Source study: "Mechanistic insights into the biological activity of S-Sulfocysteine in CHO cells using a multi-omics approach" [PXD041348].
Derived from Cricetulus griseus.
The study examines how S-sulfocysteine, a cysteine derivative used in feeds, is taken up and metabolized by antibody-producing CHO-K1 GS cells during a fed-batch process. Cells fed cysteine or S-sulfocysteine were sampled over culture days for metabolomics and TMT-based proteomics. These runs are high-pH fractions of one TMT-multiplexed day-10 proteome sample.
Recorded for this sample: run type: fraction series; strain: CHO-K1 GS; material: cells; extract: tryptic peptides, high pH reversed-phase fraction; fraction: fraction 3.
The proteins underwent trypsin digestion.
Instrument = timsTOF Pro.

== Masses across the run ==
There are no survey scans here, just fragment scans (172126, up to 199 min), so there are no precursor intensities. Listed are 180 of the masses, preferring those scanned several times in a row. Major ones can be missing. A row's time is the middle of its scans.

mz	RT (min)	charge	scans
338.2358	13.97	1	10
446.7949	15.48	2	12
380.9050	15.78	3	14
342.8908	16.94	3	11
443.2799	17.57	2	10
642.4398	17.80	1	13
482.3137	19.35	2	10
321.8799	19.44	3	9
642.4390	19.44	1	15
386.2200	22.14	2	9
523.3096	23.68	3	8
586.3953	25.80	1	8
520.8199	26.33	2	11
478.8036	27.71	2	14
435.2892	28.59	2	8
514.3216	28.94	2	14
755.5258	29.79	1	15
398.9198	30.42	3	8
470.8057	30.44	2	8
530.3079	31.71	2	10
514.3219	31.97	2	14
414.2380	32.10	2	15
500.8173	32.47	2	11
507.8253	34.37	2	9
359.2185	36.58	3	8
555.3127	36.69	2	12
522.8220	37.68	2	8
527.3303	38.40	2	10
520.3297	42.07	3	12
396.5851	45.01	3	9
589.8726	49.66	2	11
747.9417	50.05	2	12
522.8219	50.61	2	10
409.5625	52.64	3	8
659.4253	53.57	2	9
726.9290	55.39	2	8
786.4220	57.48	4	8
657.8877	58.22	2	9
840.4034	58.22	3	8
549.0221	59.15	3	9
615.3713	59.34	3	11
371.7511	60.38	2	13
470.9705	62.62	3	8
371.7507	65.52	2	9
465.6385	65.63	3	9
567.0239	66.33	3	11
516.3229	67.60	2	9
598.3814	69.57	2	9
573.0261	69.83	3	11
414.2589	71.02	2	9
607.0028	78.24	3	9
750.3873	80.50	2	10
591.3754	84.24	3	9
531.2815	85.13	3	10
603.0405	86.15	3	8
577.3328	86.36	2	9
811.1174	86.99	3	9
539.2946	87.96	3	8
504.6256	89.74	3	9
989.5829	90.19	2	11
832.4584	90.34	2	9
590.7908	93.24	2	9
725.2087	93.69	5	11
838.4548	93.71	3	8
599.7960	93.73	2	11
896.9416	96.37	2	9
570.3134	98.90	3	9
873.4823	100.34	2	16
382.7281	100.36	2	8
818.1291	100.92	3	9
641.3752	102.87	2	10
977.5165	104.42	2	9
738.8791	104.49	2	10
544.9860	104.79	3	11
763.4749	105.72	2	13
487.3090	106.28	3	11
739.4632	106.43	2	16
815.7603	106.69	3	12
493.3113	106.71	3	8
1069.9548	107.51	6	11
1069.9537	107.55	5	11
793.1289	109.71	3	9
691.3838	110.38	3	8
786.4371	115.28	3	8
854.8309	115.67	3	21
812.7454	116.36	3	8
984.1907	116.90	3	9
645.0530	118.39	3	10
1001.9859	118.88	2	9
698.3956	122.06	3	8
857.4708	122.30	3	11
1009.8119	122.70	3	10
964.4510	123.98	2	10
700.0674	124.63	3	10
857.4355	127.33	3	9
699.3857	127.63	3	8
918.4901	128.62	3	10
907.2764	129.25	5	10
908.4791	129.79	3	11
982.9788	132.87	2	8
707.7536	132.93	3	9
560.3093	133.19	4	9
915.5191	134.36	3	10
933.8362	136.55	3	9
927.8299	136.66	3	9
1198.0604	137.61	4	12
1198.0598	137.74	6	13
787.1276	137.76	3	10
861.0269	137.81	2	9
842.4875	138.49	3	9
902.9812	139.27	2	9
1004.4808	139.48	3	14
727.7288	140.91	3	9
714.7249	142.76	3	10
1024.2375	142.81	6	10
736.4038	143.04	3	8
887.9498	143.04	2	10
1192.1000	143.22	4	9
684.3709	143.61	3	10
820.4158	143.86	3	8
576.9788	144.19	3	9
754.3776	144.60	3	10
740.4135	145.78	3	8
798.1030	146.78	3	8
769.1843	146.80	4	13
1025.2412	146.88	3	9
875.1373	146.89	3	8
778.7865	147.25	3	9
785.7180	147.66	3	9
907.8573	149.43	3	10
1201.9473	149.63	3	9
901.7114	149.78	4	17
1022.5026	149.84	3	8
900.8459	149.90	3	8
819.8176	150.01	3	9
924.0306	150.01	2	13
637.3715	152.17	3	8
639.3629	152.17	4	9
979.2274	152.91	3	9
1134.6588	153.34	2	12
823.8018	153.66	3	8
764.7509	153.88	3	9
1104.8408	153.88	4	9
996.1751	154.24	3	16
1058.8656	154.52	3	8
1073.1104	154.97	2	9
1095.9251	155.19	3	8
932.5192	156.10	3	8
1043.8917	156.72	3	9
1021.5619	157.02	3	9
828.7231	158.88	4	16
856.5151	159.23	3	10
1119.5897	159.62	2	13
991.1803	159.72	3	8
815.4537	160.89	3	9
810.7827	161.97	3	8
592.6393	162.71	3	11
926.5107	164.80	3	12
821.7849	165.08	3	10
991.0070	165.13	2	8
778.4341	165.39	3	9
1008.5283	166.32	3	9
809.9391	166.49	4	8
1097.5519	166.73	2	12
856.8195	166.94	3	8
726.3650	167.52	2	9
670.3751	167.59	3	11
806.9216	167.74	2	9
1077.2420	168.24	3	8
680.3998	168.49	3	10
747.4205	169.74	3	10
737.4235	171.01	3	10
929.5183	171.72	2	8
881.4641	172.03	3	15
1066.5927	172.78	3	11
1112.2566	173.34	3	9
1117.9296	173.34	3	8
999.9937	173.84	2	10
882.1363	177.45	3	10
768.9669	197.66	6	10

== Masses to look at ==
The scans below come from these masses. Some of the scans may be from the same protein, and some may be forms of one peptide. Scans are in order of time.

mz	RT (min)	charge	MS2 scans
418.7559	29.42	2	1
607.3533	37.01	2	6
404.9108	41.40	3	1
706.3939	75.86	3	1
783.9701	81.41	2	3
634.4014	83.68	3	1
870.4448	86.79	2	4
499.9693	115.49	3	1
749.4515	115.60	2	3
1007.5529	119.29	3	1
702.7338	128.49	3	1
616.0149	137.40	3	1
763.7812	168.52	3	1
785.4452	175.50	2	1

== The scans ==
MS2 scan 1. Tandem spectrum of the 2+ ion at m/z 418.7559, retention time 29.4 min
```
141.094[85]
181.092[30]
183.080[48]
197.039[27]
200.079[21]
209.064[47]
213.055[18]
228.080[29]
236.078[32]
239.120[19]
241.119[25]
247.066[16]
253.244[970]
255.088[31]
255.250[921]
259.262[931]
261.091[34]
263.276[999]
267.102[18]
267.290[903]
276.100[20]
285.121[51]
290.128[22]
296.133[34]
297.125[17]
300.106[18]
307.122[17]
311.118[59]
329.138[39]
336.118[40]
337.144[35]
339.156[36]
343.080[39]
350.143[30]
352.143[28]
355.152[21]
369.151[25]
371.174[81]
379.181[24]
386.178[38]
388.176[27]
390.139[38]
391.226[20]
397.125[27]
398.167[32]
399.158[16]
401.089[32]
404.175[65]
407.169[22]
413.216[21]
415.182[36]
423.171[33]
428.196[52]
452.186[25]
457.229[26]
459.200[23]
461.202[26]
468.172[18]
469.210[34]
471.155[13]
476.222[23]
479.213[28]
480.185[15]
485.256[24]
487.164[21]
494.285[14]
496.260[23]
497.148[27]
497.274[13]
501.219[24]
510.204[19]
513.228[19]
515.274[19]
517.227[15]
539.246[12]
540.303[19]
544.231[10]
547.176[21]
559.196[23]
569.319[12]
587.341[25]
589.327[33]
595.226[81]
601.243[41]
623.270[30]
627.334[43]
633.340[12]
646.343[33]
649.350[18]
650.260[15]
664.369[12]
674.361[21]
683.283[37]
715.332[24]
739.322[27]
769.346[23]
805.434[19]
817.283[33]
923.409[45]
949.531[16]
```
Rank 1: not identified

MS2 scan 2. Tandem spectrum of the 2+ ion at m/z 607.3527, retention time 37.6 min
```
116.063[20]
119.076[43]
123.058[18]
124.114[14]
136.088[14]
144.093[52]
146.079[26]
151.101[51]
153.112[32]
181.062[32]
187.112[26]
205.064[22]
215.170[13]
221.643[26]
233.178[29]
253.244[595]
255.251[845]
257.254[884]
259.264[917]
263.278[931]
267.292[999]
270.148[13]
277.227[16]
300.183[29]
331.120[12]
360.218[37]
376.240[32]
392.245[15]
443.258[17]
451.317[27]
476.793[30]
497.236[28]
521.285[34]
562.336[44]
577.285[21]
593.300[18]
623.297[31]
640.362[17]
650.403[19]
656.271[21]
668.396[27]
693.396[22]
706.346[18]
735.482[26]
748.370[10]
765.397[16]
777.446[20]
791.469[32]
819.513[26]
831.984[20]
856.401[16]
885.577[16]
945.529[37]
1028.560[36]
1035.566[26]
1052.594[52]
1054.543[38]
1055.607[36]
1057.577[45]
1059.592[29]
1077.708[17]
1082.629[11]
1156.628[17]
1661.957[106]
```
Rank 1: no reliable match

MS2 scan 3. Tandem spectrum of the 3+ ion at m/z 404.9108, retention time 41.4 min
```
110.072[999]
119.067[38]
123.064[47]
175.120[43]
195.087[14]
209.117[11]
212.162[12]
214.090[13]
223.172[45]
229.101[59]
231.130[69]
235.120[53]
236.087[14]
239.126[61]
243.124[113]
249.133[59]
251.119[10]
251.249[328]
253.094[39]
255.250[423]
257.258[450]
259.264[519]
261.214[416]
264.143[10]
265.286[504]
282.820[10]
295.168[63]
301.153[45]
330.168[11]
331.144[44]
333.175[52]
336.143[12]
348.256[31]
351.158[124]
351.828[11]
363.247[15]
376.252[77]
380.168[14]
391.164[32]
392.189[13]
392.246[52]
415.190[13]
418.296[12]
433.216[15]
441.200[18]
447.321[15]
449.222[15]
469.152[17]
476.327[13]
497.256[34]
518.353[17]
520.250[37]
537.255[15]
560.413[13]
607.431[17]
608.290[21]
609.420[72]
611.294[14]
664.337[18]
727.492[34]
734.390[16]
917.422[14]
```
Rank 1: [+304.2071]-ALGLQHNR
ID confidence: leaning, 70%
Protein: R3H and coiled-coil domain-containing protein 1 (R3hcc1, A0A9J7KEL6), if the peptide is right
Fragment ions: [(175.120, "y(1)"), (376.252, "b(1)"), (537.255, "y(4)-NH3"), (348.256, "a(1)"), (518.353, "a(3)"), (380.168, "internal QHN"), (110.072, "immonium H")]

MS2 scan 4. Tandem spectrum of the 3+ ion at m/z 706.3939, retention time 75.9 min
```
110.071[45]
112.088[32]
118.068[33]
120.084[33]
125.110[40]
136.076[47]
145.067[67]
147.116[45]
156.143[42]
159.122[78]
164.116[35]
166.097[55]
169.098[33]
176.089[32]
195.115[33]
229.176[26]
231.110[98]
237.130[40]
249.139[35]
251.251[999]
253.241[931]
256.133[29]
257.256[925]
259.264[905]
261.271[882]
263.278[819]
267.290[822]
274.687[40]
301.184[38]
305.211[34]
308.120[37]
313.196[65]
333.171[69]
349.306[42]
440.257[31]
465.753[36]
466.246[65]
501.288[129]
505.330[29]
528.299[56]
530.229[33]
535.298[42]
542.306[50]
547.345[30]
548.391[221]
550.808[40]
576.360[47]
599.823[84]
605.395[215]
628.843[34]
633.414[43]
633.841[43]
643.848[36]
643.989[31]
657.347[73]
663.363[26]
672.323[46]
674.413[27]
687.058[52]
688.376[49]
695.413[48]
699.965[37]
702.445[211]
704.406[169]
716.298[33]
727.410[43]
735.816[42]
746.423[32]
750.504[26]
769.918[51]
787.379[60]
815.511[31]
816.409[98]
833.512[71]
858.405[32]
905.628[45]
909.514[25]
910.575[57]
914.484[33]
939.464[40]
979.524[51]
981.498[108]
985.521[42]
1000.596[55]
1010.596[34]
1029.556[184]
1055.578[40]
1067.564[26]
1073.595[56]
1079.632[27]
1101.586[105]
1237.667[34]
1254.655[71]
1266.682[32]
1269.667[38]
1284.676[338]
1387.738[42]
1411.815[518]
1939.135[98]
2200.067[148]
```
Rank 1: [+304.2071]-RQDEPVAPSMPGPK[+304.2071]
ID confidence: fairly confident, 90%
Protein: R3H and coiled-coil domain-containing protein 1 (R3hcc1, A0A9J7KEL6)
Fragment ions: [(274.687, "y(2)++"), (605.395, "y(3)"), (702.445, "y(4)"), (704.406, "b(3)"), (465.753, "b(5)++"), (1029.556, "b(6)"), (550.808, "b(7)++"), (1284.676, "b(9)"), (816.409, "b(4)-NH3"), (1266.682, "b(9)-H2O"), (633.841, "b(9)-H2O++"), (112.088, "immonium R-NH3")]

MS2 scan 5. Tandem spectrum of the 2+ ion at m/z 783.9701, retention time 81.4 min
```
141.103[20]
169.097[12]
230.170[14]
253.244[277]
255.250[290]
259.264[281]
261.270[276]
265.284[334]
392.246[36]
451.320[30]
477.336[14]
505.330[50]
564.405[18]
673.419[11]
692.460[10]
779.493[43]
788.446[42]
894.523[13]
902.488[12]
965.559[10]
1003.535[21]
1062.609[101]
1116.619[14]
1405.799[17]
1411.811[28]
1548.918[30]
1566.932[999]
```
Rank 1: [+304.2071]-SIPADSQIK[+304.2071]
ID confidence: fairly confident, 90%
Protein: NAD(P)H dehydrogenase [quinone] 1 (Nqo1, G3I015)
Fragment ions: [(451.320, "y(1)"), (564.405, "y(2)"), (692.460, "y(3)"), (779.493, "y(4)"), (894.523, "y(5)"), (965.559, "y(6)"), (1062.609, "y(7)"), (392.246, "b(1)"), (505.330, "b(2)"), (673.419, "b(4)"), (788.446, "b(5)"), (1003.535, "b(7)"), (1116.619, "b(8)"), (477.336, "a(2)"), (1566.932, "parent")]

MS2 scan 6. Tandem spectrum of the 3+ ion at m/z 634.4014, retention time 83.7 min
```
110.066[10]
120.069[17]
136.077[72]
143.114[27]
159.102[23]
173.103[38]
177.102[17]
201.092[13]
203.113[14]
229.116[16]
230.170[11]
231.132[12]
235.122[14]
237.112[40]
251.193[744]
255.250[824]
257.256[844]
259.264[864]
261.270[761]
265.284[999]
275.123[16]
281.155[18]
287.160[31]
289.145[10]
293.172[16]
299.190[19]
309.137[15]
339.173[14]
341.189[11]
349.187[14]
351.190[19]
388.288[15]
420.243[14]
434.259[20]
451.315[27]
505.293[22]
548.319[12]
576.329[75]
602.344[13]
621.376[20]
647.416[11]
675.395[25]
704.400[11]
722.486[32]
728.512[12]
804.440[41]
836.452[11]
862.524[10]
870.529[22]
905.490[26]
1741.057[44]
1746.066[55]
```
Rank 1: [+304.2071]-EAAVETLK[+304.2071]K[+304.2071]
ID confidence: fairly confident, 90%
Protein: NAD(P)H dehydrogenase [quinone] 1 (Nqo1, G3I015)
Fragment ions: [(451.315, "y(1)"), (434.259, "b(1)"), (505.293, "b(2)"), (576.329, "b(3)"), (675.395, "b(4)"), (804.440, "b(5)"), (905.490, "b(6)")]

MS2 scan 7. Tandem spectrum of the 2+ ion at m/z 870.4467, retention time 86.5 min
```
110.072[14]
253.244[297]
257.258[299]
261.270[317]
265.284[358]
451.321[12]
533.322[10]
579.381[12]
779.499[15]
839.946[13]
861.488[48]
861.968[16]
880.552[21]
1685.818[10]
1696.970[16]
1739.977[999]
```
Rank 1: none found

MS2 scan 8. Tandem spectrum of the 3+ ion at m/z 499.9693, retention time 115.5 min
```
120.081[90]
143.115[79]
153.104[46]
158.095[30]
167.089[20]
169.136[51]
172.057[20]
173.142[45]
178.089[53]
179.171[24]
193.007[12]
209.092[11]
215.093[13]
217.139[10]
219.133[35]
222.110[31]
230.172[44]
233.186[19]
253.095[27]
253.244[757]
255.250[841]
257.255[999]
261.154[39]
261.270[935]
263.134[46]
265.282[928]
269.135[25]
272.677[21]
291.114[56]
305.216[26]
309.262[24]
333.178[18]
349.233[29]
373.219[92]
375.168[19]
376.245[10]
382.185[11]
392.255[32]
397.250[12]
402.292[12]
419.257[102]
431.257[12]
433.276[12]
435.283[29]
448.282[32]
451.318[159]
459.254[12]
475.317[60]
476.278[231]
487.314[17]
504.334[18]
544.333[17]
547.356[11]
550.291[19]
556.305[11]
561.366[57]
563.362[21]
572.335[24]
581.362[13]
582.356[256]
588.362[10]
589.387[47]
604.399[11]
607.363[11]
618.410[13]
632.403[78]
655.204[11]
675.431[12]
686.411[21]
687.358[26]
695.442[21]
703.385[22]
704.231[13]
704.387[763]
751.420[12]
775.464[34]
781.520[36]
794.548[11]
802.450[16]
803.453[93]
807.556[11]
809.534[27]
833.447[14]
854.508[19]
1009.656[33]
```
Rank 1: [+304.2071]-NGLDVLMK[+304.2071]
ID confidence: confident, 99%
Protein: Mitochondrial 2-oxoglutarate/malate carrier protein (Slc25a11, A0A3L7GM85)
Fragment ions: [(451.318, "y(1)"), (582.356, "y(2)"), (695.442, "y(3)"), (419.257, "b(1)"), (476.278, "b(2)"), (704.387, "b(4)"), (803.453, "b(5)"), (459.254, "b(2)-NH3"), (572.335, "b(3)-NH3"), (687.358, "b(4)-NH3"), (448.282, "a(2)"), (561.366, "a(3)"), (775.464, "a(5)"), (305.216, "intact tag")]

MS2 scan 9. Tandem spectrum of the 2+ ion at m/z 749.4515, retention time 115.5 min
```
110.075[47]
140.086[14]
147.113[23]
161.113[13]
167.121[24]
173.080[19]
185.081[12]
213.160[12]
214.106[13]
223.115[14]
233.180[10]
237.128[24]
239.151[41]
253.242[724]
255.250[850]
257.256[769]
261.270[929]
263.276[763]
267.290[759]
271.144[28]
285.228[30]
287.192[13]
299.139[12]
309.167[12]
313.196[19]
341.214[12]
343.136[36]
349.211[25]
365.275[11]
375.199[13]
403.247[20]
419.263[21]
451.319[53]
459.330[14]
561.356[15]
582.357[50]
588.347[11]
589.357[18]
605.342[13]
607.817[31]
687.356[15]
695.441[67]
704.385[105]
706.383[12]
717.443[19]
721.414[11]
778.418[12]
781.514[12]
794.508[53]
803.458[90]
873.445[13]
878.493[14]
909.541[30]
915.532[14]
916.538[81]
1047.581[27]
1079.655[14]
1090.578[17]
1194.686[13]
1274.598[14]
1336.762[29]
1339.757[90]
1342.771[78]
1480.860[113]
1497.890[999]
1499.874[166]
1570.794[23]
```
Same neutral mass as scan 8, in a different charge state and at about the same time. The peaks in common include scan 8's b(1), b(4), b(5), y(1), y(2) and y(3).
Rank 1: [+304.2071]-NGLDVLMK[+304.2071]
ID confidence: fairly confident, 90%
Protein: Mitochondrial 2-oxoglutarate/malate carrier protein (Slc25a11, A0A3L7GM85)
Fragment ions: [(451.319, "y(1)"), (582.357, "y(2)"), (695.441, "y(3)"), (794.508, "y(4)"), (909.541, "y(5)"), (1079.655, "y(7)"), (419.263, "b(1)"), (589.357, "b(3)"), (704.385, "b(4)"), (803.458, "b(5)"), (916.538, "b(6)"), (1047.581, "b(7)"), (687.356, "b(4)-NH3"), (1497.890, "parent")]

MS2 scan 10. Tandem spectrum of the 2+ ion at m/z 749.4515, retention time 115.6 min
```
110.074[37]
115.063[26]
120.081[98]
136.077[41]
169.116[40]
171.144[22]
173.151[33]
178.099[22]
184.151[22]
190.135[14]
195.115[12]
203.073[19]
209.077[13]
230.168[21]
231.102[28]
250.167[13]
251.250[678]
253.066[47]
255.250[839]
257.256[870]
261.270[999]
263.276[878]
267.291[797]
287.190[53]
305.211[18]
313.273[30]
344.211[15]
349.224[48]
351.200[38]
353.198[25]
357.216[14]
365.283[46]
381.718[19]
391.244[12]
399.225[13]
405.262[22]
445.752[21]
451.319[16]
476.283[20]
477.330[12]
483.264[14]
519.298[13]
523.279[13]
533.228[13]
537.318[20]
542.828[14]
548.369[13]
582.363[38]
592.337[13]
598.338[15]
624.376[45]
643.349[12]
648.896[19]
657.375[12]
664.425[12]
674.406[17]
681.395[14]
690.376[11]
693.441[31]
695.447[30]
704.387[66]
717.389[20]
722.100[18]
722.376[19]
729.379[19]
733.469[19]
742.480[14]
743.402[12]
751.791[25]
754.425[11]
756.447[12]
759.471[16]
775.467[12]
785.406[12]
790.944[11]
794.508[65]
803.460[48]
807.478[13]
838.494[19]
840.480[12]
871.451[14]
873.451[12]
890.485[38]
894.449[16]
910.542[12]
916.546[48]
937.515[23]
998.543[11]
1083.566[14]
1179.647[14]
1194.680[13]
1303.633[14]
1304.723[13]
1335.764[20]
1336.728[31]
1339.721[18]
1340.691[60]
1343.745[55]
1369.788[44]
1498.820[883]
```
Same precursor as scan 9 and at about the same time. Recurring here: scan 9's b(4), b(5), b(6), y(1), y(2), y(3) and y(4).
Rank 1: [+304.2071]-NGLDVLMK[+304.2071]
ID confidence: fairly confident, 85%
Protein: Mitochondrial 2-oxoglutarate/malate carrier protein (Slc25a11, A0A3L7GM85)
Fragment ions: [(451.319, "y(1)"), (582.363, "y(2)"), (695.447, "y(3)"), (794.508, "y(4)"), (476.283, "b(2)"), (704.387, "b(4)"), (803.460, "b(5)"), (916.546, "b(6)"), (775.467, "a(5)")]

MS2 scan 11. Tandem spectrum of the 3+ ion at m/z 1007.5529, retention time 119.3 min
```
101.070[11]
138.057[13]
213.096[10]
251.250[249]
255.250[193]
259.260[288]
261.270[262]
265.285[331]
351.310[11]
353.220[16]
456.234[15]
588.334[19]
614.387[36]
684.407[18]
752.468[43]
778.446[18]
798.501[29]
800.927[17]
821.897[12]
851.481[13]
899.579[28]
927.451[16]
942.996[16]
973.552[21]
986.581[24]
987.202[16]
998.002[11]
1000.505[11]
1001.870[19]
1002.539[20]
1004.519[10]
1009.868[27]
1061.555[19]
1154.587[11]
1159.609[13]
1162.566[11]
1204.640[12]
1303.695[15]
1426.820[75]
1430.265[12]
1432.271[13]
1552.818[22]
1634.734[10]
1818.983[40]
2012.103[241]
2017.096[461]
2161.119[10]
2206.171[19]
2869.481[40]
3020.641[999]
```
Rank 1: [+304.2071]-LK[+304.2071]DAENFQYTSESTLAYK[+304.2071]
ID confidence: fairly confident, 90%
Protein: NAD(P)H dehydrogenase [quinone] 1 (Nqo1, G3I015)
Fragment ions: [(614.387, "y(2)"), (798.501, "y(4)"), (986.581, "y(6)"), (1303.695, "y(9)"), (1426.820, "b(7)"), (1818.983, "b(10)"), (1061.555, "b(13)++"), (1159.609, "b(15)-H2O++"), (1001.870, "parent-NH3+++"), (3020.641, "parent"), (101.070, "immonium Q")]

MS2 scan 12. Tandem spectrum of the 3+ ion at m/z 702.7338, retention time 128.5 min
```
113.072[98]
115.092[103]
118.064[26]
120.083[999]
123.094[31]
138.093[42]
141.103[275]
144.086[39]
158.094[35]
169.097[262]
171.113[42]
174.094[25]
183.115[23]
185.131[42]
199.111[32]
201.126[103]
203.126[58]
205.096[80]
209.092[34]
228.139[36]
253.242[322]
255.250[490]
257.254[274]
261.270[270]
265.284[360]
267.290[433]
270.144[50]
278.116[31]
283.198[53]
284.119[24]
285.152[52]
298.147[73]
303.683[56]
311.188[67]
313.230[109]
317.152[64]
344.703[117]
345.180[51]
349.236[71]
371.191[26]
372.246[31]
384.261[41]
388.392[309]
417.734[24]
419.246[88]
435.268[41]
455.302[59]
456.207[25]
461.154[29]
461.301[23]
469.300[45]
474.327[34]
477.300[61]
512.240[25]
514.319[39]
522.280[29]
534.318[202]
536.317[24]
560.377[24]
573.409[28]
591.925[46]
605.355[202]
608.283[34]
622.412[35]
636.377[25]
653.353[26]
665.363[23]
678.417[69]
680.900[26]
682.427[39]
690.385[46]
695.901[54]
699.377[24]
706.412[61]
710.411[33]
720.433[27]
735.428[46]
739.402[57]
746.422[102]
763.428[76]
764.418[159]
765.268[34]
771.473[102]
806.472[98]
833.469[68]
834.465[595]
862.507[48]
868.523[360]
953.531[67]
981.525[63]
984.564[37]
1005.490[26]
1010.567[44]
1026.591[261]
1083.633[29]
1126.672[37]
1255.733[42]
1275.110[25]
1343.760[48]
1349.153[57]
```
Rank 1: [+304.2071]-TAGATGAFVGTPAEVALIR
ID confidence: confident, 99%
Protein: Mitochondrial 2-oxoglutarate/malate carrier protein (Slc25a11, A0A3L7GM85)
Fragment ions: [(771.473, "y(7)"), (868.523, "y(8)"), (1026.591, "y(10)"), (1343.760, "y(13)"), (477.300, "b(2)"), (534.318, "b(3)"), (605.355, "b(4)"), (706.412, "b(5)"), (763.428, "b(6)"), (834.465, "b(7)"), (981.525, "b(8)"), (158.094, "y(1)-NH3"), (384.261, "y(3)-NH3"), (455.302, "y(4)-NH3"), (682.427, "y(6)-H2O"), (735.428, "a(6)"), (806.472, "a(7)"), (953.531, "a(8)"), (270.144, "internal TPA"), (371.191, "internal AEVA"), (120.083, "immonium F")]

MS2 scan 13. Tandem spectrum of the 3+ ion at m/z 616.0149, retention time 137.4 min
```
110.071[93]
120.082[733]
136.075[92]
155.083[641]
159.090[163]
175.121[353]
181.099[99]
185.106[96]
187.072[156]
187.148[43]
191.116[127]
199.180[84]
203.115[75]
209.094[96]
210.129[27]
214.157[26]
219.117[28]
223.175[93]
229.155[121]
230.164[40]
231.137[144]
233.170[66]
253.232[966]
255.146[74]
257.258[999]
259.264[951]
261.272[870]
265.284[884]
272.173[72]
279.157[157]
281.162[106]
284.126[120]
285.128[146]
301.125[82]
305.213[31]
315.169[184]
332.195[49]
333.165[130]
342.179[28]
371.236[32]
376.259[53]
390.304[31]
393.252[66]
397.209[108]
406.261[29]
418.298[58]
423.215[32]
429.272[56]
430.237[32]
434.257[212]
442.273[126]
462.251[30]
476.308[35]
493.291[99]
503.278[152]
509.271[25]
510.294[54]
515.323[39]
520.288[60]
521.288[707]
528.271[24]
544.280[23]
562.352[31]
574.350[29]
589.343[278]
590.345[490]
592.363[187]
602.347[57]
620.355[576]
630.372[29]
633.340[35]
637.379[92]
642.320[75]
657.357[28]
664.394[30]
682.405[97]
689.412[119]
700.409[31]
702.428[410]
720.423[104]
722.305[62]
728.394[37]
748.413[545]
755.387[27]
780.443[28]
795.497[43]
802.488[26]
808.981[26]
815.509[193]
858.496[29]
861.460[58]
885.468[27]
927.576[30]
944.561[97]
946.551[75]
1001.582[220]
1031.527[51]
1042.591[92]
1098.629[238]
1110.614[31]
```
Rank 1: [+304.2071]-ESVQPGELLFAVPR
ID confidence: confident, 99%
Protein: N-lysine methyltransferase SETD6 (Setd6, A0A061IAK5)
Fragment ions: [(175.121, "y(1)"), (272.173, "y(2)"), (371.236, "y(3)"), (442.273, "y(4)"), (589.343, "y(5)"), (702.428, "y(6)"), (815.509, "y(7)"), (944.561, "y(8)"), (1001.582, "y(9)"), (1098.629, "y(10)"), (434.257, "b(1)"), (521.288, "b(2)"), (620.355, "b(3)"), (748.413, "b(4)"), (1031.527, "b(7)"), (255.146, "y(2)-NH3"), (503.278, "b(2)-H2O"), (602.347, "b(3)-H2O"), (885.468, "b(6)-NH3"), (406.261, "a(1)"), (493.291, "a(2)"), (592.363, "a(3)"), (720.423, "a(4)"), (284.126, "internal PGE"), (332.195, "internal LFA"), (397.209, "internal PGEL"), (510.294, "internal PGELL"), (657.357, "internal PGELLF"), (120.082, "immonium F"), (305.213, "intact tag")]

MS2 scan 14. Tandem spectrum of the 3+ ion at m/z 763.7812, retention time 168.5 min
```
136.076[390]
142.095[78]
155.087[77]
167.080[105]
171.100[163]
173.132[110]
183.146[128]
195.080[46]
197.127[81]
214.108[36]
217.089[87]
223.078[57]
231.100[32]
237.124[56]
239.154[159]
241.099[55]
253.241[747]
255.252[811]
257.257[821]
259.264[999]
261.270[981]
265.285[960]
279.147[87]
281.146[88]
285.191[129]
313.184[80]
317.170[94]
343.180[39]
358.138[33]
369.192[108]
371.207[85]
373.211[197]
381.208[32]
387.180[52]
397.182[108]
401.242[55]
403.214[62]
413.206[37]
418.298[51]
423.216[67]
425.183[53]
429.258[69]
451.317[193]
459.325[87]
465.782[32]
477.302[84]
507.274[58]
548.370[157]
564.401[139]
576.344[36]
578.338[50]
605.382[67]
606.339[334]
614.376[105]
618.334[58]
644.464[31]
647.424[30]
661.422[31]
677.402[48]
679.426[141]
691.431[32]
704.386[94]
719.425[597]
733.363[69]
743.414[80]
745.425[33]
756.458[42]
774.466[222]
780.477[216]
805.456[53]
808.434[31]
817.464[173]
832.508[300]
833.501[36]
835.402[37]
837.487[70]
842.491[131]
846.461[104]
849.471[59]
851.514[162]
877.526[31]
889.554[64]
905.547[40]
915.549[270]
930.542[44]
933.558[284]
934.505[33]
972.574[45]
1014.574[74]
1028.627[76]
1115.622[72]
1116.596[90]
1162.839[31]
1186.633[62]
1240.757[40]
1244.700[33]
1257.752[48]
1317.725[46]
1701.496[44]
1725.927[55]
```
Rank 1: [+304.2071]-DSVLLTLQTYATDLK[+304.2071]
ID confidence: confident, 99%
Protein: N-lysine methyltransferase SETD6 (Setd6, A0A061IAK5)
Fragment ions: [(451.317, "y(1)"), (564.401, "y(2)"), (679.426, "y(3)"), (780.477, "y(4)"), (851.514, "y(5)"), (1014.574, "y(6)"), (1115.622, "y(7)"), (842.491, "y(12)++"), (507.274, "b(2)"), (606.339, "b(3)"), (719.425, "b(4)"), (832.508, "b(5)"), (933.558, "b(6)"), (1725.927, "b(13)"), (661.422, "y(3)-H2O"), (833.501, "y(5)-H2O"), (915.549, "b(6)-H2O"), (1028.627, "b(7)-H2O"), (578.338, "a(3)"), (691.431, "a(4)"), (136.076, "immonium Y")]

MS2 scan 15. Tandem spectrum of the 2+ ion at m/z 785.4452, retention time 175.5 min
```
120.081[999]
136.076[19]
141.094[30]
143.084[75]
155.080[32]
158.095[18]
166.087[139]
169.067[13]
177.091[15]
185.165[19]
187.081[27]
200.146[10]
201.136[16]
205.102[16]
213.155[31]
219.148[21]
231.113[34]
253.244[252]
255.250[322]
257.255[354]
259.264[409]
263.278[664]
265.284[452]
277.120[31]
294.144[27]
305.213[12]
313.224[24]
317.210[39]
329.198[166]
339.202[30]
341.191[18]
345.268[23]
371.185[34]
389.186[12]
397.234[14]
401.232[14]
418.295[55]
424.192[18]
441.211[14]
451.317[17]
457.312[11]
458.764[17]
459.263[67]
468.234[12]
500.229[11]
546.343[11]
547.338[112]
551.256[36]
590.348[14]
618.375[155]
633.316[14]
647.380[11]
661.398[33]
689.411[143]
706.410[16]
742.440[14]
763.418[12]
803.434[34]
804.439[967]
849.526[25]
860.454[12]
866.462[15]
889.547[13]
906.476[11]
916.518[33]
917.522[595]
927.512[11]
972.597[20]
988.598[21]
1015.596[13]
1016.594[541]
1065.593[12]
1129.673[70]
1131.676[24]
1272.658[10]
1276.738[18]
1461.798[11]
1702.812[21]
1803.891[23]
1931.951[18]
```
Rank 1: [+304.2071]-LEAADLVIFQF
ID confidence: confident, 99%
Protein: NAD(P)H dehydrogenase [quinone] 1 (Nqo1, G3I015)
Fragment ions: [(166.087, "y(1)"), (294.144, "y(2)"), (441.211, "y(3)"), (418.295, "b(1)"), (547.338, "b(2)"), (618.375, "b(3)"), (689.411, "b(4)"), (804.439, "b(5)"), (917.522, "b(6)"), (1016.594, "b(7)"), (1129.673, "b(8)"), (1276.738, "b(9)"), (277.120, "y(2)-NH3"), (988.598, "a(7)"), (120.081, "immonium F"), (305.213, "intact tag")]

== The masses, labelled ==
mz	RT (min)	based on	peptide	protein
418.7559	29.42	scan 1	unknown	-
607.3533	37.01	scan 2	unknown	-
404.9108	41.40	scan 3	[+304.2071]-ALGLQHNR (uncertain)	R3hcc1, if the peptide is right
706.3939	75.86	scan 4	[+304.2071]-RQDEPVAPSMPGPK[+304.2071]	R3hcc1
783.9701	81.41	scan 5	[+304.2071]-SIPADSQIK[+304.2071]	Nqo1
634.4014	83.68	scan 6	[+304.2071]-EAAVETLK[+304.2071]K[+304.2071]	Nqo1
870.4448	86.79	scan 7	unknown	-
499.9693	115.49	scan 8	[+304.2071]-NGLDVLMK[+304.2071]	Slc25a11
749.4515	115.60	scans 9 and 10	[+304.2071]-NGLDVLMK[+304.2071]	Slc25a11
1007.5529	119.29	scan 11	[+304.2071]-LK[+304.2071]DAENFQYTSESTLAYK[+304.2071]	Nqo1
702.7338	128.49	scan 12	[+304.2071]-TAGATGAFVGTPAEVALIR	Slc25a11
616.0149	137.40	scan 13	[+304.2071]-ESVQPGELLFAVPR	Setd6
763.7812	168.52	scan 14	[+304.2071]-DSVLLTLQTYATDLK[+304.2071]	Setd6
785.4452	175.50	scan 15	[+304.2071]-LEAADLVIFQF	Nqo1

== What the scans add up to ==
- Scans 5, 6, 11 and 15: 4 peptides of NAD(P)H dehydrogenase [quinone] 1 (Nqo1, G3I015). These scans cover residues 24-32, 60-77, 92-102 and 263-271 of its 274 residues.
- Scans 8, 9, 10 and 12: 2 peptides of Mitochondrial 2-oxoglutarate/malate carrier protein (Slc25a11, A0A3L7GM85). These scans cover residues 128-146 and 261-268 of its 314 residues.
- Scans 13 and 14: 2 peptides of N-lysine methyltransferase SETD6 (Setd6, A0A061IAK5). These scans cover residues 95-108 and 433-447 of its 492 residues.